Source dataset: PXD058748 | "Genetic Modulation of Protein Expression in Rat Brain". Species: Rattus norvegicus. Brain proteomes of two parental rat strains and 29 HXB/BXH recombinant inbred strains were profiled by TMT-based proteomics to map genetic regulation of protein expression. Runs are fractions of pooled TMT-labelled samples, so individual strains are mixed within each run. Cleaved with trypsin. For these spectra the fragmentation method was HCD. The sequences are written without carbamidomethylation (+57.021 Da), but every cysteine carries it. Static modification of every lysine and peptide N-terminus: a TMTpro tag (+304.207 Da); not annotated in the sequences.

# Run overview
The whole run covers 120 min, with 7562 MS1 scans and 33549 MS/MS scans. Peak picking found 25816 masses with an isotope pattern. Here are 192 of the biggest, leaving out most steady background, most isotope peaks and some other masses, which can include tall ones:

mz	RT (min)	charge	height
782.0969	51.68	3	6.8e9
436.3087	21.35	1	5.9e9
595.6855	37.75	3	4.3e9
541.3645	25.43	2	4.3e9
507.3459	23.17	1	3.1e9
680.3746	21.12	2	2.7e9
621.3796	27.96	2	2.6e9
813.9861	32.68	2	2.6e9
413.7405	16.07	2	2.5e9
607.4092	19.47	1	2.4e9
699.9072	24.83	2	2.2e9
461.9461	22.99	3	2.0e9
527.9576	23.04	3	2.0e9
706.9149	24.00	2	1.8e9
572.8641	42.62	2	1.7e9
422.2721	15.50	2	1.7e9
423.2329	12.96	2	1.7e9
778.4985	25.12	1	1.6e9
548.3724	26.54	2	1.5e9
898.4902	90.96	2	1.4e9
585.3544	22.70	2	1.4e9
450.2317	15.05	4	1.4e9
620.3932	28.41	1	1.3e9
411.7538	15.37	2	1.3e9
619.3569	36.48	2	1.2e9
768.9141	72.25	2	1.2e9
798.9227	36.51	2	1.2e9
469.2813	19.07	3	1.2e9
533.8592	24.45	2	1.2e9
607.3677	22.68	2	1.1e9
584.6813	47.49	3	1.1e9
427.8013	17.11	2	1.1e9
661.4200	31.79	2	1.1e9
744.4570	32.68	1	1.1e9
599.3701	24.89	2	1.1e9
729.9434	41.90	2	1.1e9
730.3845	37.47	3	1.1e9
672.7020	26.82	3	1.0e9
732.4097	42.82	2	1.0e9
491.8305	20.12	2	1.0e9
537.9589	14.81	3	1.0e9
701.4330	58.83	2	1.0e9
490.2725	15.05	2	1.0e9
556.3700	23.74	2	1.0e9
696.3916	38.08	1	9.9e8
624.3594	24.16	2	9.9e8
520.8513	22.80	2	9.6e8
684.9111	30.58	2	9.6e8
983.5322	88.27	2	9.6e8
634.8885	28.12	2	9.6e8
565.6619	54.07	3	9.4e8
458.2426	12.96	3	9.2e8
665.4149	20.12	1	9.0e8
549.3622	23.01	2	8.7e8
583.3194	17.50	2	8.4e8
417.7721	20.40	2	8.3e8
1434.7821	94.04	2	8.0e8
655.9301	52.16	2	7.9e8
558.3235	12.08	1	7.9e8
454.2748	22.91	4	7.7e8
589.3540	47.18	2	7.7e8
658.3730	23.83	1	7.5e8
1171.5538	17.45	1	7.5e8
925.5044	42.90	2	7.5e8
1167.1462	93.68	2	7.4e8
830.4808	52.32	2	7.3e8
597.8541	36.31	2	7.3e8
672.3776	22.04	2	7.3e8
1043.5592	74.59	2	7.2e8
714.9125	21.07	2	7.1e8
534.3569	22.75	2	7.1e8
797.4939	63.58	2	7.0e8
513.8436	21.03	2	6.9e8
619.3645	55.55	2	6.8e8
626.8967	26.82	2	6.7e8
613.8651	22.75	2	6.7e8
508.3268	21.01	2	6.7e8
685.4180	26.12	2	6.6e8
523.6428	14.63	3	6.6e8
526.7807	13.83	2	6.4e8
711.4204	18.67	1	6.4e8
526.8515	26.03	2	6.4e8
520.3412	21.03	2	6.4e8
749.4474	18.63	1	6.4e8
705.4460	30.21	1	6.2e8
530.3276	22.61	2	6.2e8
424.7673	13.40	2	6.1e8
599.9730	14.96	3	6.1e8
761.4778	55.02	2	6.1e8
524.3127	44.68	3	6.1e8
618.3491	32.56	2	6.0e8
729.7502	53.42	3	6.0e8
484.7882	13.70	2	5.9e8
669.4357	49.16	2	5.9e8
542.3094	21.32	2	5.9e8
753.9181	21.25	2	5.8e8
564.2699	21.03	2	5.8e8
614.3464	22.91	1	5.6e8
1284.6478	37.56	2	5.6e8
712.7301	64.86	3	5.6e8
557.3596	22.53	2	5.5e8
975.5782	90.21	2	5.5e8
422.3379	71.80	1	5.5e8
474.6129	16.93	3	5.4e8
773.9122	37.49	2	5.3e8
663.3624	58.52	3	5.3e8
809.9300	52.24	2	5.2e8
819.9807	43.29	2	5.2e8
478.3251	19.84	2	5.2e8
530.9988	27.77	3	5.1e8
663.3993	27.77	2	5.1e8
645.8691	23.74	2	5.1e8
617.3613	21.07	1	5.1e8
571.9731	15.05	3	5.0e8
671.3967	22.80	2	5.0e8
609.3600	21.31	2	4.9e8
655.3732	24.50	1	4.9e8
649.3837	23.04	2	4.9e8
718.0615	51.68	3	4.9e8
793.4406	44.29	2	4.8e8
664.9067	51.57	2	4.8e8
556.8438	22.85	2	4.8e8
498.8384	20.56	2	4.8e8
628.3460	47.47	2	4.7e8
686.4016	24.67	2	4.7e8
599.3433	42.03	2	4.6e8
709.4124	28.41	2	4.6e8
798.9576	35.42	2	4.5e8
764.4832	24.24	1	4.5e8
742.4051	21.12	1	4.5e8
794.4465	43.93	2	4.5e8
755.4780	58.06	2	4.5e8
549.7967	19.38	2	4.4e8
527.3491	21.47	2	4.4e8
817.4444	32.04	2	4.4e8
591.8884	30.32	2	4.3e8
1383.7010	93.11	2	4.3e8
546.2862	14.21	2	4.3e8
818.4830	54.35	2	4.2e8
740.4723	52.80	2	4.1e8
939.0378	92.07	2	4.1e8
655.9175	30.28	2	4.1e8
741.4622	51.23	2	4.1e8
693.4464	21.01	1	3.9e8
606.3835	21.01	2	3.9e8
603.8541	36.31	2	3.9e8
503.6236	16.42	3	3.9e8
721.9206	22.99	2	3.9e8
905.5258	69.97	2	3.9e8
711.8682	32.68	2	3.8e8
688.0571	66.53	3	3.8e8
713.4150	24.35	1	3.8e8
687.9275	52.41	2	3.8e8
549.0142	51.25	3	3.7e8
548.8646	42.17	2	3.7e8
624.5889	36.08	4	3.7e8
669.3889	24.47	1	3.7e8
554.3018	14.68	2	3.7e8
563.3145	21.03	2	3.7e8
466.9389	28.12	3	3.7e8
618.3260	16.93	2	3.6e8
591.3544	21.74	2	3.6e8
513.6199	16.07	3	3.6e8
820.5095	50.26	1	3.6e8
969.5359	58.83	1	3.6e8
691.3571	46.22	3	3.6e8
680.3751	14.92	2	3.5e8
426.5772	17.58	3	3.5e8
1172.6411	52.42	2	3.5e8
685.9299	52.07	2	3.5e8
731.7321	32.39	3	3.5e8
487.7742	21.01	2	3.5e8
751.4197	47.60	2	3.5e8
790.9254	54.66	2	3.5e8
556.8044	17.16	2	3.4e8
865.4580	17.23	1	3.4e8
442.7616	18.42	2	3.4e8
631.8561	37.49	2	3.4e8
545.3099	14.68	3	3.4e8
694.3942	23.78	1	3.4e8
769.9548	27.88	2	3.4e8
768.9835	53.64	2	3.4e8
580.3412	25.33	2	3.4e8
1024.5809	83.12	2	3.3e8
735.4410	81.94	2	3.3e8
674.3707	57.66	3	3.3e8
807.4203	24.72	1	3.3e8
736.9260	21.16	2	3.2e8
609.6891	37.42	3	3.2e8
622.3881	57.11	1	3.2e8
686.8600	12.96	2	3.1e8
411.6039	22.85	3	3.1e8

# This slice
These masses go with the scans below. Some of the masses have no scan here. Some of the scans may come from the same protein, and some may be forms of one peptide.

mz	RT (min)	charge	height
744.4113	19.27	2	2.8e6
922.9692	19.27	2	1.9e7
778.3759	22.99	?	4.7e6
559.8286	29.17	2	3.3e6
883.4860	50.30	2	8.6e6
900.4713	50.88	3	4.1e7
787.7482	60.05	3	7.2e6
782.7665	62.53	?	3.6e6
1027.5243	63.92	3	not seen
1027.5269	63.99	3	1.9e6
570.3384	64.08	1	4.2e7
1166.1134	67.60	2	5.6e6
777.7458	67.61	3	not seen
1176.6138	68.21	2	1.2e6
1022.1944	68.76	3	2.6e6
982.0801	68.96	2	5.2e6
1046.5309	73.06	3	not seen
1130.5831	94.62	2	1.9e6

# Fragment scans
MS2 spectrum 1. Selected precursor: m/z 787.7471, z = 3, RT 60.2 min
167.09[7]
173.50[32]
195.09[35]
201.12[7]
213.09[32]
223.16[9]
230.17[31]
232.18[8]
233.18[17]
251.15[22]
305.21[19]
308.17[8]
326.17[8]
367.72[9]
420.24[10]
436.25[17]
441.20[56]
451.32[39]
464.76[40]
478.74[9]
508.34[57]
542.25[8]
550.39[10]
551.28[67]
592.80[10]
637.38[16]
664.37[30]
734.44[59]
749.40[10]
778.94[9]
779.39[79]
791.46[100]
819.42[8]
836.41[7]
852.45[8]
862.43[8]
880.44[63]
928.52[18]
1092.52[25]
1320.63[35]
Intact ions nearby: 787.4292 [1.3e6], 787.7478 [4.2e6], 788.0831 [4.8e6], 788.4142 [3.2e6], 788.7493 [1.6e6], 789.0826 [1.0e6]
Likeliest peptide: MDIDTPDIDIHGPEGK, probability 99%
Source protein: AHNAK nucleoprotein (Ahnak, A0ABK0LFP9)
Fragment matches:
ion	m/z
int(HG-28)	167.09
int(HG)	195.09
int(PD)	213.09
int(IH-28)	223.16
int(IH)	251.15
cleaved tag	305.21
int(IHG)	308.17
int(PDI)	326.17
y4^2+	367.72
b1	436.25
int(PDID)	441.20
y1	451.32
y6^2+	464.76
y2	508.34
b2	551.28
y3	637.38
b3	664.37
y4	734.44
b4	779.39
y5	791.46
a5	852.45
b5-18	862.43
b5	880.44
y6	928.52
b7	1092.52
b9	1320.63

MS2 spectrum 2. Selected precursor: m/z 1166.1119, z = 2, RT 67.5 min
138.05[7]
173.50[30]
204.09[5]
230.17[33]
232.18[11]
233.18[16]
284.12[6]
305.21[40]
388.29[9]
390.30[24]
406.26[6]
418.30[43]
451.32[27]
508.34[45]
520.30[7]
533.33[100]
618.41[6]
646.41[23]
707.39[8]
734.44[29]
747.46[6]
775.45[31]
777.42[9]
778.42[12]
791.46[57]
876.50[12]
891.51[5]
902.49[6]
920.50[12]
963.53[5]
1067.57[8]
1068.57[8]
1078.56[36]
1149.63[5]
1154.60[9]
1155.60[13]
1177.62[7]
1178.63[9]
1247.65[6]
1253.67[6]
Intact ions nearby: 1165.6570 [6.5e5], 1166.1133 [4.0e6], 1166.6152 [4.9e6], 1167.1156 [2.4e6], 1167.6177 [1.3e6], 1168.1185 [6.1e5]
Likeliest peptide: LDIETSDVSFEGPEGK, probability 99%
Source protein: AHNAK nucleoprotein (Ahnak, A0ABK0LFP9)
Fragment matches:
ion	m/z
int(EGP)	284.12
cleaved tag	305.21
a1	390.30
b1	418.30
y1	451.32
y2	508.34
b2	533.33
a3	618.41
b3	646.41
y4	734.44
a4	747.46
b4	775.45
y5	791.46
b5	876.50
y6-18	902.49
y6	920.50
b6	963.53
y7	1067.57
y7 13C	1068.57
b7	1078.56
a8	1149.63
y8	1154.60
y8 13C	1155.60
b8	1177.62
b8 13C	1178.63
y9	1253.67

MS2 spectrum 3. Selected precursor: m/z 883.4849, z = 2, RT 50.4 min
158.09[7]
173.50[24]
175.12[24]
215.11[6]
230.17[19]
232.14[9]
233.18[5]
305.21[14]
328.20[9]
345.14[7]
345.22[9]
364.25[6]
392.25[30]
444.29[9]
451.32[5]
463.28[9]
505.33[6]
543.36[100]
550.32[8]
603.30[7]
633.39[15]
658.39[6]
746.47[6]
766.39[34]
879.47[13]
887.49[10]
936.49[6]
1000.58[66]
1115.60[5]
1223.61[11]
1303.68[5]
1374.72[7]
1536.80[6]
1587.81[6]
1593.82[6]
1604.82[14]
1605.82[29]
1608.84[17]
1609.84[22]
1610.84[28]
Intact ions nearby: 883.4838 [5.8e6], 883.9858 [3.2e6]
Likeliest peptide: SASTDLGTADVVLGR, probability 99%
Source protein: R3H domain containing 2 (R3hdm2, A0A0G2K4E8)
Fragment matches:
ion	m/z
y1-17	158.09
y1	175.12
y2-17	215.11
y2	232.14
cleaved tag	305.21
y3-17	328.20
int(GTAD)	345.14
y3	345.22
a1	364.25
b1	392.25
y4	444.29
b2	463.28
y5	543.36
b3	550.32
y6	658.39
b5	766.39
b6	879.47
y9	887.49
b7	936.49
y10	1000.58
y11	1115.60
b10	1223.61
y13	1303.68
y14	1374.72

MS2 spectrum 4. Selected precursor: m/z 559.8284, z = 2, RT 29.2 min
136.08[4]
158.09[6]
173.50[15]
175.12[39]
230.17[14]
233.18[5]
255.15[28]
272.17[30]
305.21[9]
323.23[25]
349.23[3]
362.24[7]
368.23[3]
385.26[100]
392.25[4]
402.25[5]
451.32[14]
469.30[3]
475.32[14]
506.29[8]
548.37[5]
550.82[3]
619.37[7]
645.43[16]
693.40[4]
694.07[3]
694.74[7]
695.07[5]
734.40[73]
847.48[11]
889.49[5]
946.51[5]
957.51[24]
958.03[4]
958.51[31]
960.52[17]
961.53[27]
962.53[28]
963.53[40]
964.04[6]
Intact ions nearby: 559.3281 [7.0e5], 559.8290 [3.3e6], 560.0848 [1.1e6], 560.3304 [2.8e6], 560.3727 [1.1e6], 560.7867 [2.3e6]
Likeliest peptide: SNIDIPR, probability 99%
Source protein: Phosphatidylinositol transfer protein, membrane-associated 2 (Pitpnm2, A0A8I6AUE0)
Fragment matches:
ion	m/z
y1-17	158.09
y1	175.12
y2-17	255.15
y2	272.17
cleaved tag	305.21
y3-17	368.23
y3	385.26
b1	392.25
b2	506.29
precursor-18^2+	550.82
b3	619.37
b4	734.40
b5	847.48

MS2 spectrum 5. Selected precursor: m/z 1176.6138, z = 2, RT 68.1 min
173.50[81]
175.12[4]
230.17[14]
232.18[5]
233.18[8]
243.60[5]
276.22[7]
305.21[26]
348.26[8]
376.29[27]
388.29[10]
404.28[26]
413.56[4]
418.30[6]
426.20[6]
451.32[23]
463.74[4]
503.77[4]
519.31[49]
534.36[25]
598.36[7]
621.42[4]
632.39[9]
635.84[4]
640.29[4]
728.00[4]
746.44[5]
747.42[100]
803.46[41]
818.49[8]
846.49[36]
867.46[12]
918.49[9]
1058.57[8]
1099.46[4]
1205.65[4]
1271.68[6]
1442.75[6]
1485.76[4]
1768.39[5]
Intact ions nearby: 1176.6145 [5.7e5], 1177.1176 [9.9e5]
Likeliest peptide: VDIDVPDVNVDGPDM[Oxidation]K, probability 99%
Source protein: AHNAK nucleoprotein (Ahnak, A0ABK0LFP9)
Fragment matches:
ion	m/z
cleaved tag	305.21
a1	376.29
b1	404.28
int(PDVN)	426.20
y1	451.32
b2	519.31
y2-64	534.36
y2	598.36
b3	632.39
int(PDVNVD)	640.29
y4-64	746.44
b4	747.42
y5-64	803.46
a5	818.49
b5	846.49
y5	867.46
y6-64	918.49
b7	1058.57
b9	1271.68
y11-64	1442.75
b11	1485.76

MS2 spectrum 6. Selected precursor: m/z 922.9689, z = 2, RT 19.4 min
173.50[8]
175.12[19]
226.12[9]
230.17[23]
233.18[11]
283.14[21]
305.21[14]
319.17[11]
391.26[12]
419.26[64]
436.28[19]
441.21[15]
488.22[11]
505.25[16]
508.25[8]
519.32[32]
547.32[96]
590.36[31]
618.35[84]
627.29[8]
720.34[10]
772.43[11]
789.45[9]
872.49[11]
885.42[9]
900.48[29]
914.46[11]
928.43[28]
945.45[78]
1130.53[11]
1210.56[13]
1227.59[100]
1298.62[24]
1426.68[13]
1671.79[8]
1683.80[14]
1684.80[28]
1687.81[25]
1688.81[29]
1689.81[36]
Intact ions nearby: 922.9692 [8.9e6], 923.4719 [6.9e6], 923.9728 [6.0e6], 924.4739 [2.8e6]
Likeliest peptide: NQAPGQPGASQWGSR, probability 99%
Source protein: DAZ associated protein 1 (Dazap1, A0A8I6ANV1)
Fragment matches:
ion	m/z
y1	175.12
int(QP)	226.12
int(PGQ)	283.14
cleaved tag	305.21
y3	319.17
a1	391.26
b1	419.26
int(PGASQ)	441.21
y4-17	488.22
y4	505.25
int(PGQPGA)	508.25
a2	519.32
b2	547.32
a3	590.36
b3	618.35
int(PGASQW)	627.29
y6	720.34
b5	772.43
a6	872.49
b6	900.48
precursor-17^2+	914.46
y9-17	928.43
y9	945.45
y11	1130.53
y12-17	1210.56
y12	1227.59
y13	1298.62
y14	1426.68

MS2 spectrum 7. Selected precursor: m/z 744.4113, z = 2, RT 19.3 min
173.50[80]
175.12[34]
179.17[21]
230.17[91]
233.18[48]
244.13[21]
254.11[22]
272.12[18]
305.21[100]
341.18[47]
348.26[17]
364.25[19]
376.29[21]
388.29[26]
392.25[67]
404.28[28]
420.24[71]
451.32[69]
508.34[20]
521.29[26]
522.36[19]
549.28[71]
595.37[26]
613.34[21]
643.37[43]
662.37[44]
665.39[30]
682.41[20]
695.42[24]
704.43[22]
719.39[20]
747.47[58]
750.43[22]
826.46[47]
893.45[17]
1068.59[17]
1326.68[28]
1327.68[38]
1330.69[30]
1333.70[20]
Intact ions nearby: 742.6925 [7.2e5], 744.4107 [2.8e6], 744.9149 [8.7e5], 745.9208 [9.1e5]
Likeliest peptide: DEIGSSSGK, probability 99%
Source protein: LysM and putative peptidoglycan-binding domain-containing protein 1 (Lysmd1, Q5HZA4)
Fragment matches:
ion	m/z
cleaved tag	305.21
a1	392.25
b1	420.24
y1	451.32
y2	508.34
a2	521.29
b2	549.28
y3	595.37
b3	662.37
y4	682.41
b4	719.39
y6	826.46
b6	893.45
y8	1068.59

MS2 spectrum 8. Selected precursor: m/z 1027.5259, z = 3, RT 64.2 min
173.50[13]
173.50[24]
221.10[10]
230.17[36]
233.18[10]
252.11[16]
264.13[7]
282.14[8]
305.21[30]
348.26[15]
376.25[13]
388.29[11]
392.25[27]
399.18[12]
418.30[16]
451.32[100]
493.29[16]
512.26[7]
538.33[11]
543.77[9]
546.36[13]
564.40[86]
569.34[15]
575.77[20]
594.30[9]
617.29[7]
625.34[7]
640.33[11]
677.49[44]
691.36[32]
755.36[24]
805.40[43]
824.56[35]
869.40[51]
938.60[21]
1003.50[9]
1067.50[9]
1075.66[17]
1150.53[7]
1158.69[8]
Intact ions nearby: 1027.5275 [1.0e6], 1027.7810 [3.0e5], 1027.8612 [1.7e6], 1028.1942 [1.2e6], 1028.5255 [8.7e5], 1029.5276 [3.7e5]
Likeliest peptide: STM[Oxidation]DNPTTTQYANLM[Oxidation]HNFILK, probability 99%
Source protein: Dynein light chain roadblock-type 1 (Dynlrb1, P62628)
Fragment matches:
ion	m/z
int(HN)	252.11
cleaved tag	305.21
b1	392.25
int(HNF)	399.18
y1	451.32
b2	493.29
int(HNFI)	512.26
y6^2+	538.33
y2	564.40
b3	640.33
y3	677.49
b4-64	691.36
b4	755.36
b5-64	805.40
y4	824.56
b5	869.40
y5	938.60
b7-64	1003.50
b7	1067.50
y6	1075.66
b8-18	1150.53
y7-64	1158.69

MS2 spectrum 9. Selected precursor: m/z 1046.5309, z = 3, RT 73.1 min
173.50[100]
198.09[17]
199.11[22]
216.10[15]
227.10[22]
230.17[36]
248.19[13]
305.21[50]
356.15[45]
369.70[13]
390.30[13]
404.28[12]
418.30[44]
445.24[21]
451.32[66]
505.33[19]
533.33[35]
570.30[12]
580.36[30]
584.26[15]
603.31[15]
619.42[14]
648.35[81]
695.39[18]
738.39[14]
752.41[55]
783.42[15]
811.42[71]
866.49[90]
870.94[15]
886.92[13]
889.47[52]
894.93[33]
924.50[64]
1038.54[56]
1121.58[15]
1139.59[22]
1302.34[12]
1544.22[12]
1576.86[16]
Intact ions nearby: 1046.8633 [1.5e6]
Likeliest peptide: LDDYLNTPLPEEIDTNTHGDEK, probability 99%
Source protein: Chloride intracellular channel protein 5 (Clic5, Q9EPT8)
Fragment matches:
ion	m/z
int(NT-18)	198.09
int(TP)	199.11
int(NT)	216.10
int(PE)	227.10
cleaved tag	305.21
int(PEE)	356.15
a1	390.30
b1	418.30
y5^2+	445.24
y1	451.32
a2	505.33
b2	533.33
y2	580.36
int(PEEID)	584.26
y8^2+	603.31
b3	648.35
y3	695.39
y4	752.41
a4	783.42
b4	811.42
y5	889.47
y13^2+	894.93
b5	924.50
b6	1038.54
b7-18	1121.58
b7	1139.59

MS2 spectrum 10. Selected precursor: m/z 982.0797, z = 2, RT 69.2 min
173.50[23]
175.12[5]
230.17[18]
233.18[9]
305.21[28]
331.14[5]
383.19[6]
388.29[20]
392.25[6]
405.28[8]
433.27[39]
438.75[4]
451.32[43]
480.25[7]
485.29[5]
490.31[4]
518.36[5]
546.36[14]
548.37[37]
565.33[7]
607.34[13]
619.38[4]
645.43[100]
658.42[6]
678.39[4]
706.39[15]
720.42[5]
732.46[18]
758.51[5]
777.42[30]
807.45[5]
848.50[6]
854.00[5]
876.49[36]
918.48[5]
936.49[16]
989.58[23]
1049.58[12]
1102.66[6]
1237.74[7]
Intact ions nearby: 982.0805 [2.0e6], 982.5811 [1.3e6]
Likeliest peptide: QICAVILESPPK, probability 99%
Source protein: Poly(rC) binding protein 4 (Pcbp4, A0A8I5ZYH1)
Fragment matches:
ion	m/z
cleaved tag	305.21
int(CAV)	331.14
a1	405.28
b1	433.27
y1	451.32
a2	518.36
b2	546.36
y2	548.37
y3	645.43
a3	678.39
b3	706.39
y4	732.46
b4	777.42
a5	848.50
b5	876.49
b6	989.58
b7	1102.66

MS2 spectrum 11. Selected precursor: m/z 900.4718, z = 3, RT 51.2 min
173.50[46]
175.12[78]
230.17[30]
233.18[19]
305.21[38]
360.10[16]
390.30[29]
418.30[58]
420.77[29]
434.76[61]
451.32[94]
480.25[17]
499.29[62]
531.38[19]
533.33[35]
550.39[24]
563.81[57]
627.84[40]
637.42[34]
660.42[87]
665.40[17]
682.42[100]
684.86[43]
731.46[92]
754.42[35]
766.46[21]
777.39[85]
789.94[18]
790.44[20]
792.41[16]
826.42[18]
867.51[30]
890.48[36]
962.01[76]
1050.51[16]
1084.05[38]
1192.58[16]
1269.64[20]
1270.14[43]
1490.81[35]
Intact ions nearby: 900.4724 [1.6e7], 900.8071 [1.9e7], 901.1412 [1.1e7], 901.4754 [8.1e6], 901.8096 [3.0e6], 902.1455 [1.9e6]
Likeliest peptide: LDEDLCAAPANGGSVSRPPVTLR, probability 90%
Source protein: Poly(rC) binding protein 4 (Pcbp4, A0A8I5ZYH1)
Fragment matches:
ion	m/z
y1	175.12
cleaved tag	305.21
int(DED)	360.10
a1	390.30
b1	418.30
b2	533.33
y6-17	665.40
y6	682.42
y15^2+	754.42
b4	777.39
y16^2+	789.94
y16^2+ 13C	790.44
b5	890.48
y19^2+	962.01
b6	1050.51
y21^2+	1084.05
b8	1192.58
y15-17	1490.81
Probably mixed in: LLEAHEEQNVDSYTESVK (3+), giving y1 451.32, b2 531.38, y2 550.39, y3 637.42, b3 660.42, b4 731.46, y4 766.46, y5 867.51

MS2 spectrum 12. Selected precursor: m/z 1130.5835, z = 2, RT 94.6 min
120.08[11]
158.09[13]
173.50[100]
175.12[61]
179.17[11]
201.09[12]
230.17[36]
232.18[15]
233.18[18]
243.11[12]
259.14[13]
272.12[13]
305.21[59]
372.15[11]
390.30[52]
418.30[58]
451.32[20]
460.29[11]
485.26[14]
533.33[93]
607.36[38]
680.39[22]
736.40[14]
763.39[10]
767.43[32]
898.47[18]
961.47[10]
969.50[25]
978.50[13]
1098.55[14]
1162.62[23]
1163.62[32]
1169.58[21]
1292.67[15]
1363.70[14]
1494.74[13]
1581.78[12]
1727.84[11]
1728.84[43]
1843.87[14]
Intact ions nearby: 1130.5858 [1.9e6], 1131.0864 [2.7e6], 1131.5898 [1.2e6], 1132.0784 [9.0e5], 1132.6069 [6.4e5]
Likeliest peptide: LDFSMAEALNQEFLATR, probability 99%
Source protein: Peripherin (Prph, P21807)
Fragment matches:
ion	m/z
immonium F	120.08
y1-17	158.09
y1	175.12
int(AE)	201.09
int(NQ)	243.11
y2-17	259.14
int(AEA)	272.12
cleaved tag	305.21
int(NQE)	372.15
a1	390.30
b1	418.30
y4	460.29
b2	533.33
y5	607.36
b3	680.39
y6	736.40
b4	767.43
b5	898.47
y8-17	961.47
b6	969.50
y8	978.50
b7	1098.55
y10	1162.62
y10 13C	1163.62
b8	1169.58
y15	1727.84

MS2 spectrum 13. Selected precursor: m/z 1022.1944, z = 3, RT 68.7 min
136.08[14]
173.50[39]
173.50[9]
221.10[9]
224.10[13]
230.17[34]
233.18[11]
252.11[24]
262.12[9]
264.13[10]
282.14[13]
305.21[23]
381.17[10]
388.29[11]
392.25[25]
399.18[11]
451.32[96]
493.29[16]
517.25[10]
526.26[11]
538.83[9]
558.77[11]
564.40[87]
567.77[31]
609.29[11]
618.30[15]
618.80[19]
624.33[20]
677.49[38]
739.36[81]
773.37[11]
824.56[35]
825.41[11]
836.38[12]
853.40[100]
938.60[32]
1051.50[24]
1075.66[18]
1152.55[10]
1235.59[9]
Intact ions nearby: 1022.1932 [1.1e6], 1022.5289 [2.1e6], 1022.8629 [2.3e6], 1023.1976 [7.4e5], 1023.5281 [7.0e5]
Compared with scan 8, this peptide measures about 15.99 Da lighter. Recurring here: scan 8's b1, b2, y1, y2, y3, y4, y5 and y6. Moved by the same mass: scan 8's b3 to 624.33, b4 to 739.36, b5 to 853.40, b7 to 1051.50.
Likeliest peptide: STMDNPTTTQYANLM[Oxidation]HNFILK, probability 99%
Source protein: Dynein light chain roadblock-type 1 (Dynlrb1, P62628)
Fragment matches:
ion	m/z
immonium Y	136.08
int(HN)	252.11
int(NF)	262.12
cleaved tag	305.21
b1	392.25
int(HNF)	399.18
y1	451.32
b2	493.29
y2	564.40
b3	624.33
y3	677.49
b4	739.36
y4	824.56
a5	825.41
b5-17	836.38
b5	853.40
y5	938.60
b7	1051.50
y6	1075.66
b8	1152.55
b9-18	1235.59

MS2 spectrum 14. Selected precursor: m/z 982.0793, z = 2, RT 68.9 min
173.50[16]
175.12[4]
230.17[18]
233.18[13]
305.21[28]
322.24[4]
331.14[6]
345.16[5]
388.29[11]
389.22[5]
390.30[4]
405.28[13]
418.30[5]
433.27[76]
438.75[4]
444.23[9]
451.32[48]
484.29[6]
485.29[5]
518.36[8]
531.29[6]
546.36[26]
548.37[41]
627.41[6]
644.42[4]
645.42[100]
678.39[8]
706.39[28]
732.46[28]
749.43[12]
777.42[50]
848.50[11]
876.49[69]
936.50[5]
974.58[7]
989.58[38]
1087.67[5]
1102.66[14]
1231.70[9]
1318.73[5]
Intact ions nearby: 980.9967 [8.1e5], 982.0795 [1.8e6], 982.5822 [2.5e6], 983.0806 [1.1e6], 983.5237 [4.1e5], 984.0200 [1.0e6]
The same precursor as scan 10 and at about the same time. Recurring here: that scan's b4, b5, b6, b7, y1, y2, y3 and y4.
Likeliest peptide: QICAVILESPPK, probability 99%
Source protein: Poly(rC) binding protein 4 (Pcbp4, A0A8I5ZYH1)
Fragment matches:
ion	m/z
cleaved tag	305.21
int(CAV)	331.14
int(ICA)	345.16
a1	405.28
b1	433.27
int(ICAV)	444.23
y1	451.32
a2	518.36
b2	546.36
y2	548.37
y3-18	627.41
y3	645.42
a3	678.39
b3	706.39
y4	732.46
a4	749.43
b4	777.42
a5	848.50
b5	876.49
y6	974.58
b6	989.58
y7	1087.67
b7	1102.66
b8	1231.70
b9	1318.73

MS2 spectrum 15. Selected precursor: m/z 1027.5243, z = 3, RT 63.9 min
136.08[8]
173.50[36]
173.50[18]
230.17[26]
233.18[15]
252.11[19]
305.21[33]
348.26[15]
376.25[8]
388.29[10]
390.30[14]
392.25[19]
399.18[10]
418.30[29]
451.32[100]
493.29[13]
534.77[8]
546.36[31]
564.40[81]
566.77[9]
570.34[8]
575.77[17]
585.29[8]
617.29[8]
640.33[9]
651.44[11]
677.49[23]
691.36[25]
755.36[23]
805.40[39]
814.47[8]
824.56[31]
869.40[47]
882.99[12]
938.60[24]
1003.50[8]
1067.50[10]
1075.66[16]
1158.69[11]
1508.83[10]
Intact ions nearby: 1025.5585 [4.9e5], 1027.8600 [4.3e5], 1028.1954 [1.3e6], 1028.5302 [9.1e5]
Same precursor as scan 8 and at about the same time. The peaks in common include that scan's b5, b7, y1, y2, y3, y4, y5 and y6.
Likeliest peptide: STM[Oxidation]DNPTTTQYANLM[Oxidation]HNFILK, probability 99%
Source protein: Dynein light chain roadblock-type 1 (Dynlrb1, P62628)
Fragment matches:
ion	m/z
immonium Y	136.08
int(HN)	252.11
cleaved tag	305.21
b1	392.25
int(HNF)	399.18
y1	451.32
b2	493.29
y2	564.40
b3	640.33
y3	677.49
b4-64	691.36
b4	755.36
b5-64	805.40
y4	824.56
b5	869.40
y5	938.60
b7-64	1003.50
b7	1067.50
y6	1075.66
y7-64	1158.69

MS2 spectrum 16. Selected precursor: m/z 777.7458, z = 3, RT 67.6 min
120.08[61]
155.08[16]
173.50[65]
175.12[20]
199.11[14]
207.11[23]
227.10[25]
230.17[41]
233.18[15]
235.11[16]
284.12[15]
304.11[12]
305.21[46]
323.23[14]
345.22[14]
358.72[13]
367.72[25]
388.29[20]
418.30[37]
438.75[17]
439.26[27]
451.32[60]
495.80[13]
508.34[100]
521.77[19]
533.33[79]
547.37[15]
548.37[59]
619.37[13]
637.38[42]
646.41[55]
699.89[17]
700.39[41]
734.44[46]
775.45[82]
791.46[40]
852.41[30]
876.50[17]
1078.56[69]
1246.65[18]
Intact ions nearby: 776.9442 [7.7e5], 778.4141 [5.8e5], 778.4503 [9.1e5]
The same neutral mass as scan 2, in a different charge state and at about the same time. Shared peaks include scan 2's b3, b4, b5, b7, y1, y2, y4 and y5.
Likeliest peptide: LDIETSDVSFEGPEGK, probability 99%
Source protein: AHNAK nucleoprotein (Ahnak, A0ABK0LFP9)
Fragment matches:
ion	m/z
immonium F	120.08
int(GP)	155.08
int(PE-28)	199.11
int(SF-28)	207.11
int(PE)	227.10
int(SF)	235.11
int(EGP)	284.12
int(TSD)	304.11
cleaved tag	305.21
y4-18^2+	358.72
y4^2+	367.72
b1	418.30
y1	451.32
y2	508.34
b2	533.33
y3-18	619.37
y3	637.38
b3	646.41
y4	734.44
b4	775.45
y5	791.46
b5	876.50
b7	1078.56
b9-18	1246.65

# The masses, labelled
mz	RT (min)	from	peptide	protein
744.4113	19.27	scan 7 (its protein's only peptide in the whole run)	DEIGSSSGK	Lysmd1 (rests on one peptide)
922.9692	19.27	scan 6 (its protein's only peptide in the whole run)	NQAPGQPGASQWGSR	Dazap1 (rests on one peptide)
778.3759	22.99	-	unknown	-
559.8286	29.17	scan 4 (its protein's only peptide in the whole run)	SNIDIPR	Pitpnm2 (rests on one peptide)
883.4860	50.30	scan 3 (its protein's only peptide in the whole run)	SASTDLGTADVVLGR	R3hdm2 (rests on one peptide)
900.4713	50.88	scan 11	LDEDLCAAPANGGSVSRPPVTLR	Pcbp4
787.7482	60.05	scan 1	MDIDTPDIDIHGPEGK	Ahnak
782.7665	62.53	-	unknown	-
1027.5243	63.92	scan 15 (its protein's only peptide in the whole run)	STM[Oxidation]DNPTTTQYANLM[Oxidation]HNFILK	Dynlrb1 (rests on one peptide)
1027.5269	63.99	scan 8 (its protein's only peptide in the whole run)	STM[Oxidation]DNPTTTQYANLM[Oxidation]HNFILK	Dynlrb1 (rests on one peptide)
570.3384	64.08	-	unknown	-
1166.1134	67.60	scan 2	LDIETSDVSFEGPEGK	Ahnak
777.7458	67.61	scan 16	LDIETSDVSFEGPEGK	Ahnak
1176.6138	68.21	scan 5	VDIDVPDVNVDGPDM[Oxidation]K	Ahnak
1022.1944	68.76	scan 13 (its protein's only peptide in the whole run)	STMDNPTTTQYANLM[Oxidation]HNFILK	Dynlrb1 (rests on one peptide)
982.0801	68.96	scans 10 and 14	QICAVILESPPK	Pcbp4
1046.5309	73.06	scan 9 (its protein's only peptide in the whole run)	LDDYLNTPLPEEIDTNTHGDEK	Clic5 (rests on one peptide)
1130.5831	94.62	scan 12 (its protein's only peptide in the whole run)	LDFSMAEALNQEFLATR	Prph (rests on one peptide)

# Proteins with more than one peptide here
- Scans 1, 2, 5 and 16: 3 peptides of AHNAK nucleoprotein (Ahnak, A0ABK0LFP9). These scans cover residues 1185-1200, 4288-4303 and 4616-4631 of its 5678 residues.
- Scans 10, 11 and 14: 2 peptides of Poly(rC) binding protein 4 (Pcbp4, A0A8I5ZYH1). These scans cover residues 83-105 and 165-176 of its 403 residues.